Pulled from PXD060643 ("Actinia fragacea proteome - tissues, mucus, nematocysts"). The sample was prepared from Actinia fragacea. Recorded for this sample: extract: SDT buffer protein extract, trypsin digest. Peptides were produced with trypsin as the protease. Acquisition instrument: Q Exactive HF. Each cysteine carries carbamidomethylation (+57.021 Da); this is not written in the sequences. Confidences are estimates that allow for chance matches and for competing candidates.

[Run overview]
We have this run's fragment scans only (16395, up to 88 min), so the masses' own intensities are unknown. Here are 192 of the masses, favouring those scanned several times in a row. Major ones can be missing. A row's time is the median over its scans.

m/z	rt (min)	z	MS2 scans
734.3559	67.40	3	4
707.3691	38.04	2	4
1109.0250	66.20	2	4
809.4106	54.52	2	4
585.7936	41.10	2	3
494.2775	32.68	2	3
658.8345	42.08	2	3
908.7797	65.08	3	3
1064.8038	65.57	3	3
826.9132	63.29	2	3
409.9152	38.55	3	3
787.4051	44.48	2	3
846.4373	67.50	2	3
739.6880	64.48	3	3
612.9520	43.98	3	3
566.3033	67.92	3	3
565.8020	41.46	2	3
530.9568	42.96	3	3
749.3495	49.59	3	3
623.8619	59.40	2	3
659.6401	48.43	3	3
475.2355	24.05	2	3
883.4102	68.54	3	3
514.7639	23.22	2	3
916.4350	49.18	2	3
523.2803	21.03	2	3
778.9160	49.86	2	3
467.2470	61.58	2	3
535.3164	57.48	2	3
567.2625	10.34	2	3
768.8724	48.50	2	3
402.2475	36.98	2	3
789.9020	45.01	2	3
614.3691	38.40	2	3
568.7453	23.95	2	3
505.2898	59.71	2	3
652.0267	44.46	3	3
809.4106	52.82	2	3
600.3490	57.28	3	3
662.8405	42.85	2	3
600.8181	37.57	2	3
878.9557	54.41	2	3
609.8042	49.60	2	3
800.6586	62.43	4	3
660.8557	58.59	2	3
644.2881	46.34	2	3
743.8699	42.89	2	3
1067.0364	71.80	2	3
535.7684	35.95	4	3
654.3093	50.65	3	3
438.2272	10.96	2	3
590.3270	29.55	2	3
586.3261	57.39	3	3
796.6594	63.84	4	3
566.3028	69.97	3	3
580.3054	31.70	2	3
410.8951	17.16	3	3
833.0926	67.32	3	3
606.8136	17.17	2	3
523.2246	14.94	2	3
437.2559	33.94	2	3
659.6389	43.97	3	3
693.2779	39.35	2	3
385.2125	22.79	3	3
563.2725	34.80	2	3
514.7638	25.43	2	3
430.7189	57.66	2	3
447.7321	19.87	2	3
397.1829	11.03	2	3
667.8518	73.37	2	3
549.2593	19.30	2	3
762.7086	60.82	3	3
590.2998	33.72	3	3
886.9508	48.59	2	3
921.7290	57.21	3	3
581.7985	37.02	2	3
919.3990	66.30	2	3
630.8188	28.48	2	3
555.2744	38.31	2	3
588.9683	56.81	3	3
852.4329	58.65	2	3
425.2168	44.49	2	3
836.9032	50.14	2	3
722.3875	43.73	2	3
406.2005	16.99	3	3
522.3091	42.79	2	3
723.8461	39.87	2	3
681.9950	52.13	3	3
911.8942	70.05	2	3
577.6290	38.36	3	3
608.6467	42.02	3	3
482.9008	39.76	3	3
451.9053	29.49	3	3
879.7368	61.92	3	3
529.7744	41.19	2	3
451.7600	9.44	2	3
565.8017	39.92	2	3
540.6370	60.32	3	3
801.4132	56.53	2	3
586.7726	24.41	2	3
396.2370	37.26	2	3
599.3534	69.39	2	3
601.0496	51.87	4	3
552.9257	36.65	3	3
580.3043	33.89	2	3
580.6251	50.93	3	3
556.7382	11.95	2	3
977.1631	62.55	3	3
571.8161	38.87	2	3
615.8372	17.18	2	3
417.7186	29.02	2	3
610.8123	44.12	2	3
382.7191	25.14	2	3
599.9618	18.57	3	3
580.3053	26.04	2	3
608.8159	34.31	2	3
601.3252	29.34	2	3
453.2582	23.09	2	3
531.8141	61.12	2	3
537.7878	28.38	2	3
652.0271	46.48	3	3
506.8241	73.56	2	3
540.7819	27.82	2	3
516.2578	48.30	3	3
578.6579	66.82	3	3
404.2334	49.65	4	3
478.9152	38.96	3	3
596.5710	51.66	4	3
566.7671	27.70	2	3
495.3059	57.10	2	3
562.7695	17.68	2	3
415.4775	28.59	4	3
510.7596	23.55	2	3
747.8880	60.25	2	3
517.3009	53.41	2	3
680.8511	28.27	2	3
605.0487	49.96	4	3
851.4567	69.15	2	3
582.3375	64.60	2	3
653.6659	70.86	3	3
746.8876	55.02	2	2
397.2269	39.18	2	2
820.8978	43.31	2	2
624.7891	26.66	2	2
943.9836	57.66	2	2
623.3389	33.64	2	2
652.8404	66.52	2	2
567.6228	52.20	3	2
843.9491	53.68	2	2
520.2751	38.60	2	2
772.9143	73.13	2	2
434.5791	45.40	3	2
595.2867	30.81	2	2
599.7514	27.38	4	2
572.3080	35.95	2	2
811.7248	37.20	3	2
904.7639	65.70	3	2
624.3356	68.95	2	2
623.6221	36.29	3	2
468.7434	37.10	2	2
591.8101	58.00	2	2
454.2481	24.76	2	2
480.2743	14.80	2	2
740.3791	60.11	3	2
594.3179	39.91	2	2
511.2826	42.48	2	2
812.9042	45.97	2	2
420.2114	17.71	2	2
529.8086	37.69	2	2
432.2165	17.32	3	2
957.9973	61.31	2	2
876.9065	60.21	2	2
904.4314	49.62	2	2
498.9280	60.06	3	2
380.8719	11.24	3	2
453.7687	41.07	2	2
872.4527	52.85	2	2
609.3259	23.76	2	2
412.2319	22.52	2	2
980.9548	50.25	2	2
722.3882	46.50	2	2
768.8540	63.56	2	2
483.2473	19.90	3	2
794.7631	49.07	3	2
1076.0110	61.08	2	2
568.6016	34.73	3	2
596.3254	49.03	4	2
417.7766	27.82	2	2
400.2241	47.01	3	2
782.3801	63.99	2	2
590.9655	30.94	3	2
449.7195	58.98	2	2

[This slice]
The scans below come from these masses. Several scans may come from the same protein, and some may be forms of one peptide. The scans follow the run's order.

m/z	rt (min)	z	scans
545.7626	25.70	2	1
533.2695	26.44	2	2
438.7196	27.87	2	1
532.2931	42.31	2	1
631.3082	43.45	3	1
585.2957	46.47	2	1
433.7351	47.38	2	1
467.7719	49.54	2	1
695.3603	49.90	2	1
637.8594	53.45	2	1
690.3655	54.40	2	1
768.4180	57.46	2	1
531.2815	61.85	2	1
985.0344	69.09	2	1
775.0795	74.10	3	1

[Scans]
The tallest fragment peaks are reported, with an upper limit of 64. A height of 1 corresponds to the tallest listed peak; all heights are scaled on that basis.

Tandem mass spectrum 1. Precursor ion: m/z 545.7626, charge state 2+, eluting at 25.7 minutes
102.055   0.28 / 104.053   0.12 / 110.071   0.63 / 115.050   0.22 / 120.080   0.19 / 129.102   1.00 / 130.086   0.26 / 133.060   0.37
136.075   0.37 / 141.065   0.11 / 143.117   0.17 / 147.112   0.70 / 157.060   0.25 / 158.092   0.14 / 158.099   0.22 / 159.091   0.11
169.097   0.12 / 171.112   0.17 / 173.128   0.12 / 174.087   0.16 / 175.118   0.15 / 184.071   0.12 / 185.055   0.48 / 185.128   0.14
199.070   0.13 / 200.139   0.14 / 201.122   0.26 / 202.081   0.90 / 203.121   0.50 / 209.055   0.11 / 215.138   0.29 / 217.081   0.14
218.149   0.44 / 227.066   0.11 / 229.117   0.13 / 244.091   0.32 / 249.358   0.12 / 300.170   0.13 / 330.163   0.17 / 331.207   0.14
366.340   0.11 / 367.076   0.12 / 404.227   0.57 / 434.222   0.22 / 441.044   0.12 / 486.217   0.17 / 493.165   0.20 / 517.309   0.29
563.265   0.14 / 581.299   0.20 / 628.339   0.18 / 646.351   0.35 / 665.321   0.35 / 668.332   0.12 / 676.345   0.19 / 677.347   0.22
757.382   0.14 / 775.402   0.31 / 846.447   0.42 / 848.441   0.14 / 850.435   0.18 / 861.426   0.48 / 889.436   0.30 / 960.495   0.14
Interpretation: SNNEEIWAK 0.99
Protein: Alpha-galactosidase (LOC116299921, A0A6P8I8V6, Actinia tenebrosa)
Peak labels:
102.055   0.28 [Imm-E] / 104.053   0.12 [?] / 110.071   0.63 [?] / 115.050   0.22 [?] / 120.080   0.19 [?] / 129.102   1.00 [y(1)-H2O] / 130.086   0.26 [y(1)-NH3] / 133.060   0.37 [?]
136.075   0.37 [?] / 141.065   0.11 [?] / 143.117   0.17 [?] / 147.112   0.70 [y(1)] / 157.060   0.25 [?] / 158.092   0.14 [?] / 158.099   0.22 [?] / 159.091   0.11 [Imm-W]
169.097   0.12 [?] / 171.112   0.17 [?] / 173.128   0.12 [?] / 174.087   0.16 [a(2)] / 175.118   0.15 [?] / 184.071   0.12 [b(2)-H2O] / 185.055   0.48 [b(2)-NH3] / 185.128   0.14 [?]
199.070   0.13 [?] / 200.139   0.14 [y(2)-H2O] / 201.122   0.26 [y(2)-NH3] / 202.081   0.90 [b(2)] / 203.121   0.50 [?] / 209.055   0.11 [?] / 215.138   0.29 [?] / 217.081   0.14 [?]
218.149   0.44 [y(2)] / 227.066   0.11 [?] / 229.117   0.13 [?] / 244.091   0.32 [?] / 249.358   0.12 [?] / 300.170   0.13 [?] / 330.163   0.17 [?] / 331.207   0.14 [?]
366.340   0.11 [?] / 367.076   0.12 [?] / 404.227   0.57 [y(3)] / 434.222   0.22 [?] / 441.044   0.12 [?] / 486.217   0.17 [int(NEEI)] / 493.165   0.20 [?] / 517.309   0.29 [y(4)]
563.265   0.14 [?] / 581.299   0.20 [?] / 628.339   0.18 [y(5)-H2O] / 646.351   0.35 [y(5)] / 665.321   0.35 [?] / 668.332   0.12 [?] / 676.345   0.19 [?] / 677.347   0.22 [?]
757.382   0.14 [y(6)-H2O] / 775.402   0.31 [y(6)] / 846.447   0.42 [?] / 848.441   0.14 [?] / 850.435   0.18 [?] / 861.426   0.48 [?] / 889.436   0.30 [y(7)] / 960.495   0.14 [?]

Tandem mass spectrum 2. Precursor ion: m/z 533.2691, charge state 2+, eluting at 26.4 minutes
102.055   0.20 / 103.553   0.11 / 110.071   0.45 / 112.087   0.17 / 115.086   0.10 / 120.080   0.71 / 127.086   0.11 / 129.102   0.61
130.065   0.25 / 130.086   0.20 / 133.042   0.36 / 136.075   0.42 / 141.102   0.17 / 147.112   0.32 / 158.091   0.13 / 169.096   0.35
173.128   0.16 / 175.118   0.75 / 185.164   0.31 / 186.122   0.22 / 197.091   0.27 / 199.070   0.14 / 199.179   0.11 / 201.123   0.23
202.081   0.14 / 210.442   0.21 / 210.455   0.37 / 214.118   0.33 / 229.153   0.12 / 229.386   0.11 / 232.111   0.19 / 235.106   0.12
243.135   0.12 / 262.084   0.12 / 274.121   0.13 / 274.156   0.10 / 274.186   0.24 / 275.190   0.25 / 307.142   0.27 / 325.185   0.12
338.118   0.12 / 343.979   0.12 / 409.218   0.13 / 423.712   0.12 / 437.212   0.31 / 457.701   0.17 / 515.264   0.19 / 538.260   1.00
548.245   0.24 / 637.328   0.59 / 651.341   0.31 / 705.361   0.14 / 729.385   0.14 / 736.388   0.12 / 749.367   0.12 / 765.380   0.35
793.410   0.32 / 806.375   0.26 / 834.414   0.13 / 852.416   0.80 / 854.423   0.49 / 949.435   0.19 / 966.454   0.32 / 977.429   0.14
Interpretation: VNSNITFDR 0.99
Protein: RNA-binding protein Nova-1-like isoform X1 (LOC116301726, A0A6P8IIV0, Actinia tenebrosa)
Peak labels:
102.055   0.20 [?] / 103.553   0.11 [?] / 110.071   0.45 [?] / 112.087   0.17 [Imm-R-NH3] / 115.086   0.10 [?] / 120.080   0.71 [Imm-F] / 127.086   0.11 [?] / 129.102   0.61 [?]
130.065   0.25 [?] / 130.086   0.20 [?] / 133.042   0.36 [?] / 136.075   0.42 [?] / 141.102   0.17 [?] / 147.112   0.32 [?] / 158.091   0.13 [y(1)-NH3] / 169.096   0.35 [?]
173.128   0.16 [?] / 175.118   0.75 [y(1)] / 185.164   0.31 [?] / 186.122   0.22 [a(2)] / 197.091   0.27 [b(2)-NH3] / 199.070   0.14 [?] / 199.179   0.11 [?] / 201.123   0.23 [?]
202.081   0.14 [?] / 210.442   0.21 [?] / 210.455   0.37 [?] / 214.118   0.33 [b(2)] / 229.153   0.12 [?] / 229.386   0.11 [?] / 232.111   0.19 [?] / 235.106   0.12 [?]
243.135   0.12 [?] / 262.084   0.12 [?] / 274.121   0.13 [?] / 274.156   0.10 [?] / 274.186   0.24 [?] / 275.190   0.25 [?] / 307.142   0.27 [?] / 325.185   0.12 [?]
338.118   0.12 [?] / 343.979   0.12 [?] / 409.218   0.13 [?] / 423.712   0.12 [?] / 437.212   0.31 [y(3)] / 457.701   0.17 [?] / 515.264   0.19 [?] / 538.260   1.00 [y(4)]
548.245   0.24 [?] / 637.328   0.59 [?] / 651.341   0.31 [y(5)] / 705.361   0.14 [?] / 729.385   0.14 [?] / 736.388   0.12 [?] / 749.367   0.12 [?] / 765.380   0.35 [y(6)]
793.410   0.32 [?] / 806.375   0.26 [?] / 834.414   0.13 [y(7)-H2O] / 852.416   0.80 [y(7)] / 854.423   0.49 [?] / 949.435   0.19 [y(8)-NH3] / 966.454   0.32 [y(8)] / 977.429   0.14 [?]

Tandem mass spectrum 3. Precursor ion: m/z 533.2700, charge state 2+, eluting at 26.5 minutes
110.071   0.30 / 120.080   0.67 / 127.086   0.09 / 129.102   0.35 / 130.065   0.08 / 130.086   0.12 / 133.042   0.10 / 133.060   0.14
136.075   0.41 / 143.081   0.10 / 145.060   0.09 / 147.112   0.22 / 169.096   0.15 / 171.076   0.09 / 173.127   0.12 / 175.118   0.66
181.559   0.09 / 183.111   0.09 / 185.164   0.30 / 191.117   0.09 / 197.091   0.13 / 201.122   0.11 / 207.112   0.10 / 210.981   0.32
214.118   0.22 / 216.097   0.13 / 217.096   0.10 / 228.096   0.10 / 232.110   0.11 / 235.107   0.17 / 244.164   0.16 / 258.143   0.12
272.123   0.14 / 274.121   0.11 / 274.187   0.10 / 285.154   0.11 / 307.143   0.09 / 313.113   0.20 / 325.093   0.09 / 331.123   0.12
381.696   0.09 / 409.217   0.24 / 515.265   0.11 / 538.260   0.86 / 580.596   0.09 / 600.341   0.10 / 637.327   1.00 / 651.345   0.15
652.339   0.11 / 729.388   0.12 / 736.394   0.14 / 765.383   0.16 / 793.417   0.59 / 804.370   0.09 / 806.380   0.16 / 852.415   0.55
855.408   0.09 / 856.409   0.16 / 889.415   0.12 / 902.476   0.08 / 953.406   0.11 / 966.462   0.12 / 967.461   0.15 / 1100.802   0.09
The same precursor as scan 2 and at about the same time. Recurring here: that scan's b(2), y(1), y(4), y(5), y(6), y(7) and y(8).
Interpretation: VNSNITFDR 0.99
Protein: RNA-binding protein Nova-1-like isoform X1 (LOC116301726, A0A6P8IIV0, Actinia tenebrosa)
Peak labels:
110.071   0.30 [?] / 120.080   0.67 [Imm-F] / 127.086   0.09 [?] / 129.102   0.35 [?] / 130.065   0.08 [?] / 130.086   0.12 [?] / 133.042   0.10 [?] / 133.060   0.14 [?]
136.075   0.41 [?] / 143.081   0.10 [?] / 145.060   0.09 [?] / 147.112   0.22 [?] / 169.096   0.15 [?] / 171.076   0.09 [?] / 173.127   0.12 [?] / 175.118   0.66 [y(1)]
181.559   0.09 [?] / 183.111   0.09 [?] / 185.164   0.30 [?] / 191.117   0.09 [?] / 197.091   0.13 [b(2)-NH3] / 201.122   0.11 [?] / 207.112   0.10 [?] / 210.981   0.32 [?]
214.118   0.22 [b(2)] / 216.097   0.13 [?] / 217.096   0.10 [?] / 228.096   0.10 [?] / 232.110   0.11 [?] / 235.107   0.17 [?] / 244.164   0.16 [?] / 258.143   0.12 [?]
272.123   0.14 [?] / 274.121   0.11 [?] / 274.187   0.10 [?] / 285.154   0.11 [?] / 307.143   0.09 [?] / 313.113   0.20 [?] / 325.093   0.09 [?] / 331.123   0.12 [?]
381.696   0.09 [?] / 409.217   0.24 [?] / 515.265   0.11 [?] / 538.260   0.86 [y(4)] / 580.596   0.09 [?] / 600.341   0.10 [?] / 637.327   1.00 [?] / 651.345   0.15 [y(5)]
652.339   0.11 [?] / 729.388   0.12 [?] / 736.394   0.14 [?] / 765.383   0.16 [y(6)] / 793.417   0.59 [?] / 804.370   0.09 [?] / 806.380   0.16 [?] / 852.415   0.55 [y(7)]
855.408   0.09 [?] / 856.409   0.16 [?] / 889.415   0.12 [?] / 902.476   0.08 [?] / 953.406   0.11 [?] / 966.462   0.12 [y(8)] / 967.461   0.15 [y(8) M+1] / 1100.802   0.09 [?]

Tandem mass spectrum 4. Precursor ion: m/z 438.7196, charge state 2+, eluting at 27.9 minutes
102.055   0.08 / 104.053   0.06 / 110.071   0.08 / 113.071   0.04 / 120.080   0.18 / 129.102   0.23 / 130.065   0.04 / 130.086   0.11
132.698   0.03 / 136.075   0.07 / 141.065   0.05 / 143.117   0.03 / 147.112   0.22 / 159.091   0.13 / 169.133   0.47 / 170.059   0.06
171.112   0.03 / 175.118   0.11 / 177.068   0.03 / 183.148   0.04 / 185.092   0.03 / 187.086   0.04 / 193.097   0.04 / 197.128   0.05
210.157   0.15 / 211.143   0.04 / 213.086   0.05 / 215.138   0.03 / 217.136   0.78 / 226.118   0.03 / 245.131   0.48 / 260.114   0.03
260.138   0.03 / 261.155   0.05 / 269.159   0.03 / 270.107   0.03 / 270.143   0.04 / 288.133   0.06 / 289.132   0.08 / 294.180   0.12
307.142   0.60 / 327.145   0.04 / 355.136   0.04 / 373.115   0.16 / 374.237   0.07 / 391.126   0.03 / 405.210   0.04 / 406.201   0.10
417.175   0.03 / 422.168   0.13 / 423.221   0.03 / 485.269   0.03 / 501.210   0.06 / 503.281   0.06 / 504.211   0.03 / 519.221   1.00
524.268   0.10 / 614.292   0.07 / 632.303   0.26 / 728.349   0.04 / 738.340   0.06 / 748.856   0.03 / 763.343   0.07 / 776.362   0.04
Interpretation: IMIPDCK 0.99
Protein: Tubulin-specific chaperone A (LOC116307163, A0A6P8J110, Actinia tenebrosa)
Peak labels:
102.055   0.08 [?] / 104.053   0.06 [Imm-M] / 110.071   0.08 [?] / 113.071   0.04 [?] / 120.080   0.18 [?] / 129.102   0.23 [y(1)-H2O] / 130.065   0.04 [?] / 130.086   0.11 [y(1)-NH3]
132.698   0.03 [?] / 136.075   0.07 [?] / 141.065   0.05 [?] / 143.117   0.03 [?] / 147.112   0.22 [y(1)] / 159.091   0.13 [?] / 169.133   0.47 [?] / 170.059   0.06 [?]
171.112   0.03 [?] / 175.118   0.11 [?] / 177.068   0.03 [?] / 183.148   0.04 [int(IP-CO)] / 185.092   0.03 [int(PD-CO)] / 187.086   0.04 [?] / 193.097   0.04 [?] / 197.128   0.05 [?]
210.157   0.15 [?] / 211.143   0.04 [int(IP)] / 213.086   0.05 [int(PD)] / 215.138   0.03 [?] / 217.136   0.78 [a(2)] / 226.118   0.03 [?] / 245.131   0.48 [b(2)] / 260.114   0.03 [y(4)++]
260.138   0.03 [?] / 261.155   0.05 [?] / 269.159   0.03 [?] / 270.107   0.03 [?] / 270.143   0.04 [?] / 288.133   0.06 [?] / 289.132   0.08 [y(2)-H2O] / 294.180   0.12 [?]
307.142   0.60 [y(2)] / 327.145   0.04 [?] / 355.136   0.04 [?] / 373.115   0.16 [int(PDC)] / 374.237   0.07 [?] / 391.126   0.03 [?] / 405.210   0.04 [?] / 406.201   0.10 [?]
417.175   0.03 [?] / 422.168   0.13 [y(3)] / 423.221   0.03 [?] / 485.269   0.03 [?] / 501.210   0.06 [y(4)-H2O] / 503.281   0.06 [?] / 504.211   0.03 [?] / 519.221   1.00 [y(4)]
524.268   0.10 [?] / 614.292   0.07 [y(5)-H2O] / 632.303   0.26 [y(5)] / 728.349   0.04 [?] / 738.340   0.06 [?] / 748.856   0.03 [?] / 763.343   0.07 [y(6)] / 776.362   0.04 [?]

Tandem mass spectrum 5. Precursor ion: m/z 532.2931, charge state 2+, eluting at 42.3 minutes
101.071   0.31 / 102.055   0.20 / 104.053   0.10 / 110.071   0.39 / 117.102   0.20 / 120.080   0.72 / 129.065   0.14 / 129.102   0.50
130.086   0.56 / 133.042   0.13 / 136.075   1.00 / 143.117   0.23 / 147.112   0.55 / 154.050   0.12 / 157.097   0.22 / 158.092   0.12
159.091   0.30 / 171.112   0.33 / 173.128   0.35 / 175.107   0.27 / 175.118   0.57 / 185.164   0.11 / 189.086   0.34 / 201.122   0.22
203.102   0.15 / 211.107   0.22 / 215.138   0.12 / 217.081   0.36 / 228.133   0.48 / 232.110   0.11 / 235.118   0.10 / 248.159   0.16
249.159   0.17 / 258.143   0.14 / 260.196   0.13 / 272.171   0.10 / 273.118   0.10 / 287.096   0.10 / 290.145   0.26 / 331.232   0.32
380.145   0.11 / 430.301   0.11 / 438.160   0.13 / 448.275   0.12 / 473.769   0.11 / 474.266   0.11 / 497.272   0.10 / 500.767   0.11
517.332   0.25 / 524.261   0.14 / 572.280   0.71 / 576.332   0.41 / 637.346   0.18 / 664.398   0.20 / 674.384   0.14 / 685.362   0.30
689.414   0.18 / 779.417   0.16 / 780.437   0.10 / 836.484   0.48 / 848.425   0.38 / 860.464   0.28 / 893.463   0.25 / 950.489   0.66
Interpretation: IGNDFSVALK 0.99
Protein: Trans-1,2-dihydrobenzene-1,2-diol dehydrogenase (LOC116289093, A0A6P8HGW7, Actinia tenebrosa)
Peak labels:
101.071   0.31 [?] / 102.055   0.20 [?] / 104.053   0.10 [?] / 110.071   0.39 [?] / 117.102   0.20 [?] / 120.080   0.72 [Imm-F] / 129.065   0.14 [?] / 129.102   0.50 [y(1)-H2O]
130.086   0.56 [y(1)-NH3] / 133.042   0.13 [?] / 136.075   1.00 [?] / 143.117   0.23 [a(2)] / 147.112   0.55 [y(1)] / 154.050   0.12 [?] / 157.097   0.22 [?] / 158.092   0.12 [?]
159.091   0.30 [?] / 171.112   0.33 [b(2)] / 173.128   0.35 [?] / 175.107   0.27 [?] / 175.118   0.57 [?] / 185.164   0.11 [?] / 189.086   0.34 [?] / 201.122   0.22 [?]
203.102   0.15 [?] / 211.107   0.22 [?] / 215.138   0.12 [?] / 217.081   0.36 [?] / 228.133   0.48 [?] / 232.110   0.11 [?] / 235.118   0.10 [?] / 248.159   0.16 [?]
249.159   0.17 [?] / 258.143   0.14 [int(SVA)] / 260.196   0.13 [y(2)] / 272.171   0.10 [?] / 273.118   0.10 [?] / 287.096   0.10 [int(GND)] / 290.145   0.26 [?] / 331.232   0.32 [y(3)]
380.145   0.11 [?] / 430.301   0.11 [y(4)] / 438.160   0.13 [?] / 448.275   0.12 [?] / 473.769   0.11 [?] / 474.266   0.11 [?] / 497.272   0.10 [?] / 500.767   0.11 [?]
517.332   0.25 [y(5)] / 524.261   0.14 [?] / 572.280   0.71 [?] / 576.332   0.41 [?] / 637.346   0.18 [?] / 664.398   0.20 [y(6)] / 674.384   0.14 [?] / 685.362   0.30 [?]
689.414   0.18 [?] / 779.417   0.16 [?] / 780.437   0.10 [?] / 836.484   0.48 [?] / 848.425   0.38 [?] / 860.464   0.28 [?] / 893.463   0.25 [y(8)] / 950.489   0.66 [y(9)]

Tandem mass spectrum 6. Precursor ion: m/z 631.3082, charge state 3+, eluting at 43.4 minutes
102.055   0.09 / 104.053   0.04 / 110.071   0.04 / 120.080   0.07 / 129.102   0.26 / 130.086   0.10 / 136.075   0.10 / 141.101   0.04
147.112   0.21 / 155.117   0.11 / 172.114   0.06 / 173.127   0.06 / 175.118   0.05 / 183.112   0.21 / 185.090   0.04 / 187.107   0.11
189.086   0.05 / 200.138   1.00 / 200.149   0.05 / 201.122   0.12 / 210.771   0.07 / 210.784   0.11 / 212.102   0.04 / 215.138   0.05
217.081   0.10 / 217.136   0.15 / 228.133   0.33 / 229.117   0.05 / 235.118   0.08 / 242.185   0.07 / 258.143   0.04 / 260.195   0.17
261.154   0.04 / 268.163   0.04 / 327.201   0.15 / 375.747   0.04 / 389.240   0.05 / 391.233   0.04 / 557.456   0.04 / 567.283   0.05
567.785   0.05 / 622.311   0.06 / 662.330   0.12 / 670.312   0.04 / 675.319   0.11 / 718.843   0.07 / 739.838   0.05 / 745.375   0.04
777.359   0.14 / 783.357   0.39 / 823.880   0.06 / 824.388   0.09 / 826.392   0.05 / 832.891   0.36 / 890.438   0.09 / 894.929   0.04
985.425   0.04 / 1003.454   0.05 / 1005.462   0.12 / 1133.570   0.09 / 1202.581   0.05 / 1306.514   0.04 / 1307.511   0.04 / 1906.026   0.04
Interpretation: NLVSESEKDLDGSEELK 0.99
Protein: Tubulin-specific chaperone A (LOC116307163, A0A6P8J110, Actinia tenebrosa)
Peak labels:
102.055   0.09 [Imm-E] / 104.053   0.04 [?] / 110.071   0.04 [?] / 120.080   0.07 [?] / 129.102   0.26 [y(1)-H2O] / 130.086   0.10 [y(1)-NH3] / 136.075   0.10 [?] / 141.101   0.04 [?]
147.112   0.21 [y(1)] / 155.117   0.11 [?] / 172.114   0.06 [?] / 173.127   0.06 [?] / 175.118   0.05 [?] / 183.112   0.21 [?] / 185.090   0.04 [?] / 187.107   0.11 [int(VS)]
189.086   0.05 [int(SE-CO)] / 200.138   1.00 [a(2)] / 200.149   0.05 [?] / 201.122   0.12 [int(DL-CO)] / 210.771   0.07 [?] / 210.784   0.11 [?] / 212.102   0.04 [?] / 215.138   0.05 [?]
217.081   0.10 [int(SE)] / 217.136   0.15 [?] / 228.133   0.33 [b(2)] / 229.117   0.05 [int(DL)] / 235.118   0.08 [?] / 242.185   0.07 [y(2)-H2O] / 258.143   0.04 [int(EK)] / 260.195   0.17 [y(2)]
261.154   0.04 [?] / 268.163   0.04 [?] / 327.201   0.15 [b(3)] / 375.747   0.04 [?] / 389.240   0.05 [y(3)] / 391.233   0.04 [?] / 557.456   0.04 [?] / 567.283   0.05 [y(10)++]
567.785   0.05 [y(10)++ M+1] / 622.311   0.06 [?] / 662.330   0.12 [y(6)] / 670.312   0.04 [?] / 675.319   0.11 [y(12)++] / 718.843   0.07 [?] / 739.838   0.05 [y(13)++] / 745.375   0.04 [?]
777.359   0.14 [y(7)] / 783.357   0.39 [y(14)++] / 823.880   0.06 [y(15)-H2O++] / 824.388   0.09 [y(15)-H2O++ M+1] / 826.392   0.05 [?] / 832.891   0.36 [y(15)++] / 890.438   0.09 [y(8)] / 894.929   0.04 [?]
985.425   0.04 [?] / 1003.454   0.05 [?] / 1005.462   0.12 [y(9)] / 1133.570   0.09 [y(10)] / 1202.581   0.05 [?] / 1306.514   0.04 [?] / 1307.511   0.04 [?] / 1906.026   0.04 [?]

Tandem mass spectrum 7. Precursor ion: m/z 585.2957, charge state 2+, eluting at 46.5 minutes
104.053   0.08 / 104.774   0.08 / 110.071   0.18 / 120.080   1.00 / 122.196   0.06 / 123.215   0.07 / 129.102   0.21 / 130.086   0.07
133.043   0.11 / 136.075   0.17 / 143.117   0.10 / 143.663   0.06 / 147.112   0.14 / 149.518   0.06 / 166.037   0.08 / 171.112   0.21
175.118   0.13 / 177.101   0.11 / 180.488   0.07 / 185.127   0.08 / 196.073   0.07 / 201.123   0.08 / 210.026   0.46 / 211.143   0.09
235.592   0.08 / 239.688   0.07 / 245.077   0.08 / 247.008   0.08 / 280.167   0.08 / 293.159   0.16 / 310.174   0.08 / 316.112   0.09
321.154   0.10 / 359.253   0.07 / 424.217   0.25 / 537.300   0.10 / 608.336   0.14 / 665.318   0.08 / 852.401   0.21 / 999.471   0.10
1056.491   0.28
Interpretation: LGFDEAINYK 0.99
Protein: 15-oxoprostaglandin 13-reductase (LOC116302321, A0A6P8IL17, Actinia tenebrosa)
Peak labels:
104.053   0.08 [?] / 104.774   0.08 [?] / 110.071   0.18 [?] / 120.080   1.00 [Imm-F] / 122.196   0.06 [?] / 123.215   0.07 [?] / 129.102   0.21 [y(1)-H2O] / 130.086   0.07 [y(1)-NH3]
133.043   0.11 [?] / 136.075   0.17 [Imm-Y] / 143.117   0.10 [a(2)] / 143.663   0.06 [?] / 147.112   0.14 [y(1)] / 149.518   0.06 [?] / 166.037   0.08 [?] / 171.112   0.21 [b(2)]
175.118   0.13 [?] / 177.101   0.11 [?] / 180.488   0.07 [?] / 185.127   0.08 [int(AI)] / 196.073   0.07 [?] / 201.123   0.08 [?] / 210.026   0.46 [?] / 211.143   0.09 [?]
235.592   0.08 [?] / 239.688   0.07 [?] / 245.077   0.08 [int(DE)] / 247.008   0.08 [?] / 280.167   0.08 [?] / 293.159   0.16 [?] / 310.174   0.08 [y(2)] / 316.112   0.09 [int(DEA)]
321.154   0.10 [?] / 359.253   0.07 [?] / 424.217   0.25 [y(3)] / 537.300   0.10 [y(4)] / 608.336   0.14 [y(5)] / 665.318   0.08 [?] / 852.401   0.21 [y(7)] / 999.471   0.10 [y(8)]
1056.491   0.28 [y(9)]

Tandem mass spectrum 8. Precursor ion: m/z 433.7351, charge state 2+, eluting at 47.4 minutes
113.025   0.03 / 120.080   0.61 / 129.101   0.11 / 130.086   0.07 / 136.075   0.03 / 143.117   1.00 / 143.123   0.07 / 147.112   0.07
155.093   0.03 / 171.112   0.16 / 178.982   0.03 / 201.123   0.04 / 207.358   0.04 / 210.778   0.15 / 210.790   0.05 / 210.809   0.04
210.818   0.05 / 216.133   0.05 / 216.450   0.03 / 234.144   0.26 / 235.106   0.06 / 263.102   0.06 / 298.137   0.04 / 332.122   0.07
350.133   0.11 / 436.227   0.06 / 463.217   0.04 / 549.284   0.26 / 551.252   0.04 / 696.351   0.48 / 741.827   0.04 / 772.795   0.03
Interpretation: GLFDSLSK 0.75; else another sequence or form 0.25
Protein: Sorting nexin-5-like (LOC116303291, A0A6P8IP58, Actinia tenebrosa), if the peptide is right
Peak labels:
113.025   0.03 [?] / 120.080   0.61 [Imm-F] / 129.101   0.11 [y(1)-H2O] / 130.086   0.07 [y(1)-NH3] / 136.075   0.03 [?] / 143.117   1.00 [a(2)] / 143.123   0.07 [?] / 147.112   0.07 [y(1)]
155.093   0.03 [?] / 171.112   0.16 [b(2)] / 178.982   0.03 [?] / 201.123   0.04 [int(SL)] / 207.358   0.04 [?] / 210.778   0.15 [?] / 210.790   0.05 [?] / 210.809   0.04 [?]
210.818   0.05 [?] / 216.133   0.05 [y(2)-H2O] / 216.450   0.03 [?] / 234.144   0.26 [y(2)] / 235.106   0.06 [int(FD-CO)] / 263.102   0.06 [int(FD)] / 298.137   0.04 [?] / 332.122   0.07 [int(FDS-H2O)]
350.133   0.11 [int(FDS)] / 436.227   0.06 [?] / 463.217   0.04 [int(LFDS)] / 549.284   0.26 [y(5)] / 551.252   0.04 [?] / 696.351   0.48 [y(6)] / 741.827   0.04 [?] / 772.795   0.03 [?]

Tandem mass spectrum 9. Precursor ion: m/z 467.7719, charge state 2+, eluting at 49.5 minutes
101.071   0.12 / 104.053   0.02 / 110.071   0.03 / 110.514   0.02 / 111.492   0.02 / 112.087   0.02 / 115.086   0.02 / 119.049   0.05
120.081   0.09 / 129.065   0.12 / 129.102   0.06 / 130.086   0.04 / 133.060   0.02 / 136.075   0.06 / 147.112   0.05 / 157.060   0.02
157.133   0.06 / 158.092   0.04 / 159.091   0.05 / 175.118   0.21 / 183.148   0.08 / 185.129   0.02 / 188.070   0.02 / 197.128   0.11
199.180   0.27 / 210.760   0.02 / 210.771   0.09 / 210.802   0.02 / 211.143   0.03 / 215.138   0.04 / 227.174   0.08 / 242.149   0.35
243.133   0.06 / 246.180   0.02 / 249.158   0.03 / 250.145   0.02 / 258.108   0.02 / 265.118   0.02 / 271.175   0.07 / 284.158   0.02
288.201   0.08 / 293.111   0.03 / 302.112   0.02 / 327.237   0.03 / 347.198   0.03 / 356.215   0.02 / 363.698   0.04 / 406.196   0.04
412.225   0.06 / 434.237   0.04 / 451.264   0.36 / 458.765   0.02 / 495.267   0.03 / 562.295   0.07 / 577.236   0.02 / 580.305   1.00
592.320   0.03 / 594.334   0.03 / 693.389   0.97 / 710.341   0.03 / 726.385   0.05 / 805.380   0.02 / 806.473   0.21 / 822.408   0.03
Interpretation: GALLEYLR 0.99
Protein: Tyrosine-protein kinase (LOC116293580, A0A6P8HKI4, Actinia tenebrosa)
Peak labels:
101.071   0.12 [a(2)] / 104.053   0.02 [?] / 110.071   0.03 [?] / 110.514   0.02 [?] / 111.492   0.02 [?] / 112.087   0.02 [Imm-R-NH3] / 115.086   0.02 [?] / 119.049   0.05 [?]
120.081   0.09 [?] / 129.065   0.12 [b(2)] / 129.102   0.06 [?] / 130.086   0.04 [?] / 133.060   0.02 [?] / 136.075   0.06 [Imm-Y] / 147.112   0.05 [?] / 157.060   0.02 [?]
157.133   0.06 [int(AL-CO)] / 158.092   0.04 [y(1)-NH3] / 159.091   0.05 [?] / 175.118   0.21 [y(1)] / 183.148   0.08 [?] / 185.129   0.02 [int(AL)] / 188.070   0.02 [?] / 197.128   0.11 [?]
199.180   0.27 [int(LL-CO)] / 210.760   0.02 [?] / 210.771   0.09 [?] / 210.802   0.02 [?] / 211.143   0.03 [?] / 215.138   0.04 [int(LE-CO)] / 227.174   0.08 [int(LL)] / 242.149   0.35 [b(3)]
243.133   0.06 [int(LE)] / 246.180   0.02 [?] / 249.158   0.03 [?] / 250.145   0.02 [?] / 258.108   0.02 [?] / 265.118   0.02 [int(EY-CO)] / 271.175   0.07 [y(2)-NH3] / 284.158   0.02 [?]
288.201   0.08 [y(2)] / 293.111   0.03 [int(EY)] / 302.112   0.02 [?] / 327.237   0.03 [?] / 347.198   0.03 [y(5)++] / 356.215   0.02 [int(LLE)] / 363.698   0.04 [?] / 406.196   0.04 [int(LEY)]
412.225   0.06 [?] / 434.237   0.04 [y(3)-NH3] / 451.264   0.36 [y(3)] / 458.765   0.02 [precursor-H2O++] / 495.267   0.03 [?] / 562.295   0.07 [y(4)-H2O] / 577.236   0.02 [?] / 580.305   1.00 [y(4)]
592.320   0.03 [?] / 594.334   0.03 [?] / 693.389   0.97 [y(5)] / 710.341   0.03 [?] / 726.385   0.05 [?] / 805.380   0.02 [?] / 806.473   0.21 [y(6)] / 822.408   0.03 [?]

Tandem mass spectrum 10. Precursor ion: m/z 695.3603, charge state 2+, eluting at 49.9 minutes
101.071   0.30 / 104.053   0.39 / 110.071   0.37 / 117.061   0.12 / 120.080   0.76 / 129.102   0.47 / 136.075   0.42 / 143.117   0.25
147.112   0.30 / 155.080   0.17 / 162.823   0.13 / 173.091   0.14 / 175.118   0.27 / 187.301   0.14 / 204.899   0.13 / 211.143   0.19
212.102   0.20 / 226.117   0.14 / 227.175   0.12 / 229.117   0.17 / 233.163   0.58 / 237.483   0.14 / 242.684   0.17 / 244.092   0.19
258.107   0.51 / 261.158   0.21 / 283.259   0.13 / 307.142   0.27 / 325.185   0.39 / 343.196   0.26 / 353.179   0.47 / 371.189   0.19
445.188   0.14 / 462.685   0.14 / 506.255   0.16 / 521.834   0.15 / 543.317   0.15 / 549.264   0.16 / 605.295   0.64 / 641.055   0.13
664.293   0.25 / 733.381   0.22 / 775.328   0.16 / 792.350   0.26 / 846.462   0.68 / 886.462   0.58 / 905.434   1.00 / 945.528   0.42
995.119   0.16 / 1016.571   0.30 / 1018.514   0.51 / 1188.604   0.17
Interpretation: EAGLILQDELCK via the M+1 peak 0.99
Protein: SLIT-ROBO Rho GTPase-activating protein 1-like (LOC116297767, A0A6P8IB07, Actinia tenebrosa)
Peak labels:
101.071   0.30 [Imm-Q] / 104.053   0.39 [?] / 110.071   0.37 [?] / 117.061   0.12 [?] / 120.080   0.76 [?] / 129.102   0.47 [y(1)-H2O] / 136.075   0.42 [?] / 143.117   0.25 [?]
147.112   0.30 [y(1)] / 155.080   0.17 [?] / 162.823   0.13 [?] / 173.091   0.14 [a(2)] / 175.118   0.27 [?] / 187.301   0.14 [?] / 204.899   0.13 [?] / 211.143   0.19 [?]
212.102   0.20 [?] / 226.117   0.14 [?] / 227.175   0.12 [?] / 229.117   0.17 [?] / 233.163   0.58 [?] / 237.483   0.14 [?] / 242.684   0.17 [?] / 244.092   0.19 [?]
258.107   0.51 [b(3)] / 261.158   0.21 [?] / 283.259   0.13 [?] / 307.142   0.27 [y(2)] / 325.185   0.39 [?] / 343.196   0.26 [a(4)] / 353.179   0.47 [b(4)-H2O] / 371.189   0.19 [b(4)]
445.188   0.14 [?] / 462.685   0.14 [?] / 506.255   0.16 [?] / 521.834   0.15 [?] / 543.317   0.15 [?] / 549.264   0.16 [y(4)] / 605.295   0.64 [?] / 641.055   0.13 [?]
664.293   0.25 [y(5)] / 733.381   0.22 [?] / 775.328   0.16 [y(6)-NH3] / 792.350   0.26 [y(6)] / 846.462   0.68 [?] / 886.462   0.58 [?] / 905.434   1.00 [y(7)] / 945.528   0.42 [?]
995.119   0.16 [?] / 1016.571   0.30 [?] / 1018.514   0.51 [y(8)] / 1188.604   0.17 [?]

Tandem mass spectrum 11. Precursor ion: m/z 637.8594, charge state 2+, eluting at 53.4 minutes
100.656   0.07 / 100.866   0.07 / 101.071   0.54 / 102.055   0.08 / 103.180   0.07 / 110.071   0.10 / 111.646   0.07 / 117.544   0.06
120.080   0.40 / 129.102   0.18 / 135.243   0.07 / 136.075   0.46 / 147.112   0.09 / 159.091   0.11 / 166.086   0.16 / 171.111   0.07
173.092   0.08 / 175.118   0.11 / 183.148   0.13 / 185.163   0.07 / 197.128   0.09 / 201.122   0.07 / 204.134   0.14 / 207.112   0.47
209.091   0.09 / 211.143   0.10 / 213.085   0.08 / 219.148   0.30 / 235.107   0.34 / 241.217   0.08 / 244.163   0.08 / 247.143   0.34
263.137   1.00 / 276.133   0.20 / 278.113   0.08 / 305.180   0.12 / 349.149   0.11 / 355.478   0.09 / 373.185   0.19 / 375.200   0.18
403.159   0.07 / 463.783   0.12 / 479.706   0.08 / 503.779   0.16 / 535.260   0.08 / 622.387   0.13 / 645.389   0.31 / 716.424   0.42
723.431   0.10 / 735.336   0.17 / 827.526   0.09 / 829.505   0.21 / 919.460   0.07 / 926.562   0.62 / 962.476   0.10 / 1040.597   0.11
Interpretation: AYNPLAGGLLTGK 0.99
Protein: Aflatoxin B1 aldehyde reductase member 2-like (LOC116305747, A0A6P8J1B3, Actinia tenebrosa)
Peak labels:
100.656   0.07 [?] / 100.866   0.07 [?] / 101.071   0.54 [?] / 102.055   0.08 [?] / 103.180   0.07 [?] / 110.071   0.10 [?] / 111.646   0.07 [?] / 117.544   0.06 [?]
120.080   0.40 [?] / 129.102   0.18 [y(1)-H2O] / 135.243   0.07 [?] / 136.075   0.46 [Imm-Y] / 147.112   0.09 [y(1)] / 159.091   0.11 [?] / 166.086   0.16 [?] / 171.111   0.07 [?]
173.092   0.08 [?] / 175.118   0.11 [?] / 183.148   0.13 [?] / 185.163   0.07 [?] / 197.128   0.09 [?] / 201.122   0.07 [?] / 204.134   0.14 [y(2)] / 207.112   0.47 [a(2)]
209.091   0.09 [?] / 211.143   0.10 [?] / 213.085   0.08 [?] / 219.148   0.30 [?] / 235.107   0.34 [b(2)] / 241.217   0.08 [?] / 244.163   0.08 [?] / 247.143   0.34 [?]
263.137   1.00 [?] / 276.133   0.20 [?] / 278.113   0.08 [?] / 305.180   0.12 [y(3)] / 349.149   0.11 [b(3)] / 355.478   0.09 [?] / 373.185   0.19 [?] / 375.200   0.18 [?]
403.159   0.07 [?] / 463.783   0.12 [y(10)++] / 479.706   0.08 [?] / 503.779   0.16 [?] / 535.260   0.08 [?] / 622.387   0.13 [?] / 645.389   0.31 [y(7)] / 716.424   0.42 [y(8)]
723.431   0.10 [?] / 735.336   0.17 [?] / 827.526   0.09 [?] / 829.505   0.21 [y(9)] / 919.460   0.07 [?] / 926.562   0.62 [y(10)] / 962.476   0.10 [?] / 1040.597   0.11 [y(11)]

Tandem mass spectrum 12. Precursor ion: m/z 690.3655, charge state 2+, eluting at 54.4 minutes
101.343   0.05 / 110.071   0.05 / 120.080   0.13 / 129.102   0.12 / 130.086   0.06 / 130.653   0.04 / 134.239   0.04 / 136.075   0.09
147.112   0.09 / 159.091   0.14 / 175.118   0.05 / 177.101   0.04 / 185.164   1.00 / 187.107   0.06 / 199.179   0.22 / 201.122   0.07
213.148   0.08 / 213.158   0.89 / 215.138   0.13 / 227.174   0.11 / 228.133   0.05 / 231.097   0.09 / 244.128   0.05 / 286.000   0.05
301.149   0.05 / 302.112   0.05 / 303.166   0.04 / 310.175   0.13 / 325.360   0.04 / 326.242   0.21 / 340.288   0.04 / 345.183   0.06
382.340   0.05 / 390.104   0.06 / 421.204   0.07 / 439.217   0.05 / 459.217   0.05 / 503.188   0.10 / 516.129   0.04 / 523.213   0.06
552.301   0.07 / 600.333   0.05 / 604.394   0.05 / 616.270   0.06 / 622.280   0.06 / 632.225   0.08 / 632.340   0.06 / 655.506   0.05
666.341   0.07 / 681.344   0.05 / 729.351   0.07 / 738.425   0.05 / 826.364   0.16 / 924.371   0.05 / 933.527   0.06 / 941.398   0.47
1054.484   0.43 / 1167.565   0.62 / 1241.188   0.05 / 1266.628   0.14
Interpretation: IVLLDCNLEYK 0.99
Protein: T-complex protein 1 subunit gamma (LOC116306122, A0A6P8IY04, Actinia tenebrosa)
Peak labels:
101.343   0.05 [?] / 110.071   0.05 [?] / 120.080   0.13 [?] / 129.102   0.12 [y(1)-H2O] / 130.086   0.06 [y(1)-NH3] / 130.653   0.04 [?] / 134.239   0.04 [?] / 136.075   0.09 [Imm-Y]
147.112   0.09 [y(1)] / 159.091   0.14 [?] / 175.118   0.05 [?] / 177.101   0.04 [?] / 185.164   1.00 [a(2)] / 187.107   0.06 [?] / 199.179   0.22 [int(LL-CO)] / 201.122   0.07 [?]
213.148   0.08 [?] / 213.158   0.89 [b(2)] / 215.138   0.13 [?] / 227.174   0.11 [int(LL)] / 228.133   0.05 [int(NL)] / 231.097   0.09 [?] / 244.128   0.05 [?] / 286.000   0.05 [?]
301.149   0.05 [?] / 302.112   0.05 [?] / 303.166   0.04 [?] / 310.175   0.13 [y(2)] / 325.360   0.04 [?] / 326.242   0.21 [b(3)] / 340.288   0.04 [?] / 345.183   0.06 [?]
382.340   0.05 [?] / 390.104   0.06 [int(DCN)] / 421.204   0.07 [y(3)-H2O] / 439.217   0.05 [y(3)] / 459.217   0.05 [?] / 503.188   0.10 [int(LDCN)] / 516.129   0.04 [?] / 523.213   0.06 [?]
552.301   0.07 [y(4)] / 600.333   0.05 [?] / 604.394   0.05 [?] / 616.270   0.06 [?] / 622.280   0.06 [?] / 632.225   0.08 [?] / 632.340   0.06 [?] / 655.506   0.05 [?]
666.341   0.07 [y(5)] / 681.344   0.05 [?] / 729.351   0.07 [?] / 738.425   0.05 [?] / 826.364   0.16 [y(6)] / 924.371   0.05 [y(7)-NH3] / 933.527   0.06 [?] / 941.398   0.47 [y(7)]
1054.484   0.43 [y(8)] / 1167.565   0.62 [y(9)] / 1241.188   0.05 [?] / 1266.628   0.14 [y(10)]

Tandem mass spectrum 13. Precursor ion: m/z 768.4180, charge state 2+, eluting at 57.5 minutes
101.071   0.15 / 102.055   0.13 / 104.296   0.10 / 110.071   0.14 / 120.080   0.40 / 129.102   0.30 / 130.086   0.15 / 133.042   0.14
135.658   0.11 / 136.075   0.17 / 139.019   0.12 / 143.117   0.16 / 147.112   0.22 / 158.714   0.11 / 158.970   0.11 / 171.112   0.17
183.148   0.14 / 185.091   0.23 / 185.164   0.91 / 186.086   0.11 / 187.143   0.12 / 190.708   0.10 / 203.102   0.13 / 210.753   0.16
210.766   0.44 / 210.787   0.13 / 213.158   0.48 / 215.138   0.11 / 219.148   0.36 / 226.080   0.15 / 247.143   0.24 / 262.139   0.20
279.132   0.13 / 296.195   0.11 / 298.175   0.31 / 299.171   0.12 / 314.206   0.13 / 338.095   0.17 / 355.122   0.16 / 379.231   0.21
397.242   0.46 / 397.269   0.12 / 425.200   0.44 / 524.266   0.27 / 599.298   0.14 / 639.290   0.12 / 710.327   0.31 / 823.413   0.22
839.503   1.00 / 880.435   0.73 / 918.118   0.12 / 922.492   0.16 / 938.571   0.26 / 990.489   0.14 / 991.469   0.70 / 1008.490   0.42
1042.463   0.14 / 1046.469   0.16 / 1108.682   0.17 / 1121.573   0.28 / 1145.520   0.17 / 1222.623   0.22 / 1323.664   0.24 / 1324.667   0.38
Interpretation: VLTTIQGIADVYDK 0.99
Protein: Eukaryotic translation initiation factor 1-like (LOC116301797, A0A6P8IJ77, Actinia tenebrosa)
Peak labels:
101.071   0.15 [Imm-Q] / 102.055   0.13 [?] / 104.296   0.10 [?] / 110.071   0.14 [?] / 120.080   0.40 [?] / 129.102   0.30 [y(1)-H2O] / 130.086   0.15 [y(1)-NH3] / 133.042   0.14 [?]
135.658   0.11 [?] / 136.075   0.17 [Imm-Y] / 139.019   0.12 [?] / 143.117   0.16 [int(GI-CO)] / 147.112   0.22 [y(1)] / 158.714   0.11 [?] / 158.970   0.11 [?] / 171.112   0.17 [int(GI)]
183.148   0.14 [?] / 185.091   0.23 [int(TT-H2O)] / 185.164   0.91 [a(2)] / 186.086   0.11 [int(QG)] / 187.143   0.12 [int(LT-CO)] / 190.708   0.10 [?] / 203.102   0.13 [int(TT)] / 210.753   0.16 [?]
210.766   0.44 [?] / 210.787   0.13 [?] / 213.158   0.48 [b(2)] / 215.138   0.11 [int(LT)] / 219.148   0.36 [?] / 226.080   0.15 [?] / 247.143   0.24 [?] / 262.139   0.20 [y(2)]
279.132   0.13 [?] / 296.195   0.11 [b(3)-H2O] / 298.175   0.31 [?] / 299.171   0.12 [int(IQG)] / 314.206   0.13 [b(3)] / 338.095   0.17 [?] / 355.122   0.16 [?] / 379.231   0.21 [?]
397.242   0.46 [b(4)-H2O] / 397.269   0.12 [?] / 425.200   0.44 [y(3)] / 524.266   0.27 [y(4)] / 599.298   0.14 [?] / 639.290   0.12 [y(5)] / 710.327   0.31 [y(6)] / 823.413   0.22 [y(7)]
839.503   1.00 [?] / 880.435   0.73 [y(8)] / 918.118   0.12 [?] / 922.492   0.16 [?] / 938.571   0.26 [?] / 990.489   0.14 [y(9)-H2O] / 991.469   0.70 [y(9)-NH3] / 1008.490   0.42 [y(9)]
1042.463   0.14 [?] / 1046.469   0.16 [?] / 1108.682   0.17 [?] / 1121.573   0.28 [y(10)] / 1145.520   0.17 [?] / 1222.623   0.22 [y(11)] / 1323.664   0.24 [y(12)] / 1324.667   0.38 [y(12) M+1]

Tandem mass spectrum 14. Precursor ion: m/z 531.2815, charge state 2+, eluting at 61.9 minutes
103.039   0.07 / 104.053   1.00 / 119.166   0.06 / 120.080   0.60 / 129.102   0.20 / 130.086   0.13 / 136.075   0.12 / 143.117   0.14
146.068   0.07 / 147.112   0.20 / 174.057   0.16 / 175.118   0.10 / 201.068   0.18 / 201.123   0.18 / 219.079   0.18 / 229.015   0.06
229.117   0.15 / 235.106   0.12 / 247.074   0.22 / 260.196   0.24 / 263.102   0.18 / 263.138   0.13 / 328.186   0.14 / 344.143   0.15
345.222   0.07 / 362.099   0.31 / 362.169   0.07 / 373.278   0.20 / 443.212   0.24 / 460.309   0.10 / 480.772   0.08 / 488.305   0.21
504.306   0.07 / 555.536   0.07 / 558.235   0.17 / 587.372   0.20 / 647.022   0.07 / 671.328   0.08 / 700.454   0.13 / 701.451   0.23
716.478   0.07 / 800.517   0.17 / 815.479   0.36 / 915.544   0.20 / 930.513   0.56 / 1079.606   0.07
Interpretation: MDDLVDILK 0.99
Protein: T-complex protein 1 subunit gamma (LOC116306122, A0A6P8IY04, Actinia tenebrosa)
Peak labels:
103.039   0.07 [?] / 104.053   1.00 [Imm-M] / 119.166   0.06 [?] / 120.080   0.60 [?] / 129.102   0.20 [y(1)-H2O] / 130.086   0.13 [y(1)-NH3] / 136.075   0.12 [?] / 143.117   0.14 [?]
146.068   0.07 [?] / 147.112   0.20 [y(1)] / 174.057   0.16 [?] / 175.118   0.10 [?] / 201.068   0.18 [?] / 201.123   0.18 [int(DL-CO)] / 219.079   0.18 [a(2)] / 229.015   0.06 [?]
229.117   0.15 [int(DL)] / 235.106   0.12 [?] / 247.074   0.22 [b(2)] / 260.196   0.24 [y(2)] / 263.102   0.18 [?] / 263.138   0.13 [?] / 328.186   0.14 [int(DLV)] / 344.143   0.15 [int(DDL)]
345.222   0.07 [?] / 362.099   0.31 [b(3)] / 362.169   0.07 [?] / 373.278   0.20 [y(3)] / 443.212   0.24 [int(DDLV)] / 460.309   0.10 [?] / 480.772   0.08 [?] / 488.305   0.21 [y(4)]
504.306   0.07 [?] / 555.536   0.07 [?] / 558.235   0.17 [?] / 587.372   0.20 [y(5)] / 647.022   0.07 [?] / 671.328   0.08 [?] / 700.454   0.13 [y(6)] / 701.451   0.23 [?]
716.478   0.07 [?] / 800.517   0.17 [?] / 815.479   0.36 [y(7)] / 915.544   0.20 [?] / 930.513   0.56 [y(8)] / 1079.606   0.07 [?]

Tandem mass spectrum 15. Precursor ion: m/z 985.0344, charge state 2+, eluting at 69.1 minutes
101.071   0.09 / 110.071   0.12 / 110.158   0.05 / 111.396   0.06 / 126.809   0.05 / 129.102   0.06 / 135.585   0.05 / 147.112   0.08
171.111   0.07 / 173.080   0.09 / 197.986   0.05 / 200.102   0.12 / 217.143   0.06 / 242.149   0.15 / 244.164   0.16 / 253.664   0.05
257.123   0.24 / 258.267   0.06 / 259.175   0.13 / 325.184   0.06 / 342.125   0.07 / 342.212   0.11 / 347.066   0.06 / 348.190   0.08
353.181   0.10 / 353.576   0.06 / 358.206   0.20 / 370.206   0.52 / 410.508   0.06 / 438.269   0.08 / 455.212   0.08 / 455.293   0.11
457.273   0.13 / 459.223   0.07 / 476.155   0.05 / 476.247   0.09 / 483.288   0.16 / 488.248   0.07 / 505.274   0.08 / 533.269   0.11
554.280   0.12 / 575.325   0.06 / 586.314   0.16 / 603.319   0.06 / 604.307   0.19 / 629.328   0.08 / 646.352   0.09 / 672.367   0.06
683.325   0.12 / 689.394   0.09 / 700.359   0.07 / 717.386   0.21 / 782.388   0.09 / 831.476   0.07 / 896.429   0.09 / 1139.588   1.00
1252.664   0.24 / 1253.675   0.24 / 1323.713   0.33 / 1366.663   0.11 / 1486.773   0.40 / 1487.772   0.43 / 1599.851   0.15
Interpretation: IGAQIYALPEDLVEVNPK 0.75; else another sequence or form 0.25
Peak labels:
101.071   0.09 [Imm-Q] / 110.071   0.12 [?] / 110.158   0.05 [?] / 111.396   0.06 [?] / 126.809   0.05 [?] / 129.102   0.06 [y(1)-H2O] / 135.585   0.05 [?] / 147.112   0.08 [y(1)]
171.111   0.07 [b(2)] / 173.080   0.09 [?] / 197.986   0.05 [?] / 200.102   0.12 [int(AQ)] / 217.143   0.06 [?] / 242.149   0.15 [b(3)] / 244.164   0.16 [y(2)] / 253.664   0.05 [?]
257.123   0.24 [int(GAQ)] / 258.267   0.06 [?] / 259.175   0.13 [?] / 325.184   0.06 [?] / 342.125   0.07 [int(PED)] / 342.212   0.11 [a(4)] / 347.066   0.06 [?] / 348.190   0.08 [int(IYA)]
353.181   0.10 [b(4)-NH3] / 353.576   0.06 [?] / 358.206   0.20 [y(3)] / 370.206   0.52 [b(4)] / 410.508   0.06 [?] / 438.269   0.08 [?] / 455.212   0.08 [int(LPED)] / 455.293   0.11 [a(5)]
457.273   0.13 [y(4)] / 459.223   0.07 [?] / 476.155   0.05 [?] / 476.247   0.09 [int(AQIY)] / 483.288   0.16 [b(5)] / 488.248   0.07 [?] / 505.274   0.08 [?] / 533.269   0.11 [?]
554.280   0.12 [int(PEDLV)] / 575.325   0.06 [?] / 586.314   0.16 [y(5)] / 603.319   0.06 [?] / 604.307   0.19 [?] / 629.328   0.08 [b(6)-NH3] / 646.352   0.09 [b(6)] / 672.367   0.06 [?]
683.325   0.12 [int(PEDLVE)] / 689.394   0.09 [a(7)] / 700.359   0.07 [b(7)-NH3] / 717.386   0.21 [b(7)] / 782.388   0.09 [?] / 831.476   0.07 [?] / 896.429   0.09 [?] / 1139.588   1.00 [y(10)]
1252.664   0.24 [y(11)] / 1253.675   0.24 [y(11) M+1] / 1323.713   0.33 [y(12)] / 1366.663   0.11 [?] / 1486.773   0.40 [y(13)] / 1487.772   0.43 [y(13) M+1] / 1599.851   0.15 [y(14)]

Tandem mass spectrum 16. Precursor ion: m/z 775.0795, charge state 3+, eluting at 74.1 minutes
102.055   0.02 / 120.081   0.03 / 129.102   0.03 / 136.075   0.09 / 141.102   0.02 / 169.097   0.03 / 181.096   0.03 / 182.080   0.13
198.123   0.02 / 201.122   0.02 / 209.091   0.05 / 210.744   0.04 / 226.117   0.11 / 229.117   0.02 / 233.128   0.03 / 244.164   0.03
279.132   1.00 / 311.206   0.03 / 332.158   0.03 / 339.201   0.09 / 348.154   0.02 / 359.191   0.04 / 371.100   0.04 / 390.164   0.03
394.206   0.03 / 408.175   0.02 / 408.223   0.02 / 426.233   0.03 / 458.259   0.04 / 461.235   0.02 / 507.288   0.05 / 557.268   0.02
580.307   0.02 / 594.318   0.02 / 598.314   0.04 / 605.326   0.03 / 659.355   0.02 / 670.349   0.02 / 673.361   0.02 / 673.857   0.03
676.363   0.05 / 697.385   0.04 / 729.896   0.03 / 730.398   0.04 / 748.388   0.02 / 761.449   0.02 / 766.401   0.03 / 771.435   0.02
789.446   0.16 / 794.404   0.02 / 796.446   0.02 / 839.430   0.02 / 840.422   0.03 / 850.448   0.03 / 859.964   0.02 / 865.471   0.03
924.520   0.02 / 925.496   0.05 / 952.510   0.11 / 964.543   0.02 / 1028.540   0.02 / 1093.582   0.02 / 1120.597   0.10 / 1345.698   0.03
Interpretation: none found

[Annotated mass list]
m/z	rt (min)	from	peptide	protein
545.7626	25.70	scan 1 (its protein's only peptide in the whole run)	SNNEEIWAK	Alpha-galactosidase (A0A6P8I8V6) (rests on one peptide)
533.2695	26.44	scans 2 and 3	VNSNITFDR	RNA-binding protein Nova-1-like isoform X1 (A0A6P8IIV0)
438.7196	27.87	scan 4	IMIPDCK	Tubulin-specific chaperone A (A0A6P8J110)
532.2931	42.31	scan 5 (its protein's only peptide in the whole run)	IGNDFSVALK	Trans-1,2-dihydrobenzene-1,2-diol dehydrogenase (A0A6P8HGW7) (rests on one peptide)
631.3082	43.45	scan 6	NLVSESEKDLDGSEELK	Tubulin-specific chaperone A (A0A6P8J110)
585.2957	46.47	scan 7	LGFDEAINYK	15-oxoprostaglandin 13-reductase (A0A6P8IL17)
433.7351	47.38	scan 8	GLFDSLSK (uncertain)	Sorting nexin-5-like (A0A6P8IP58), if the peptide is right
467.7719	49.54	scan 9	GALLEYLR	Tyrosine-protein kinase (A0A6P8HKI4)
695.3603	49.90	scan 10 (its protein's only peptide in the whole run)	EAGLILQDELCK via the M+1 peak	SLIT-ROBO Rho GTPase-activating protein 1-like (A0A6P8IB07) (rests on one peptide)
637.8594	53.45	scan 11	AYNPLAGGLLTGK	Aflatoxin B1 aldehyde reductase member 2-like (A0A6P8J1B3)
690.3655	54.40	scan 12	IVLLDCNLEYK	T-complex protein 1 subunit gamma (A0A6P8IY04)
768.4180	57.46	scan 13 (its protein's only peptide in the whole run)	VLTTIQGIADVYDK	Eukaryotic translation initiation factor 1-like (A0A6P8IJ77) (rests on one peptide)
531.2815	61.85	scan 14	MDDLVDILK	T-complex protein 1 subunit gamma (A0A6P8IY04)
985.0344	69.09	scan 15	IGAQIYALPEDLVEVNPK (uncertain)	-
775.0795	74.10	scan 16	unknown	-

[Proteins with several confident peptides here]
- Scans 4 and 6: 2 peptides of Tubulin-specific chaperone A (LOC116307163, A0A6P8J110, Actinia tenebrosa). These scans cover residues 65-71 and 83-99 of its 112 residues.
- Scans 12 and 14: 2 peptides of T-complex protein 1 subunit gamma (LOC116306122, A0A6P8IY04, Actinia tenebrosa). These scans cover residues 126-134 and 235-245 of its 541 residues.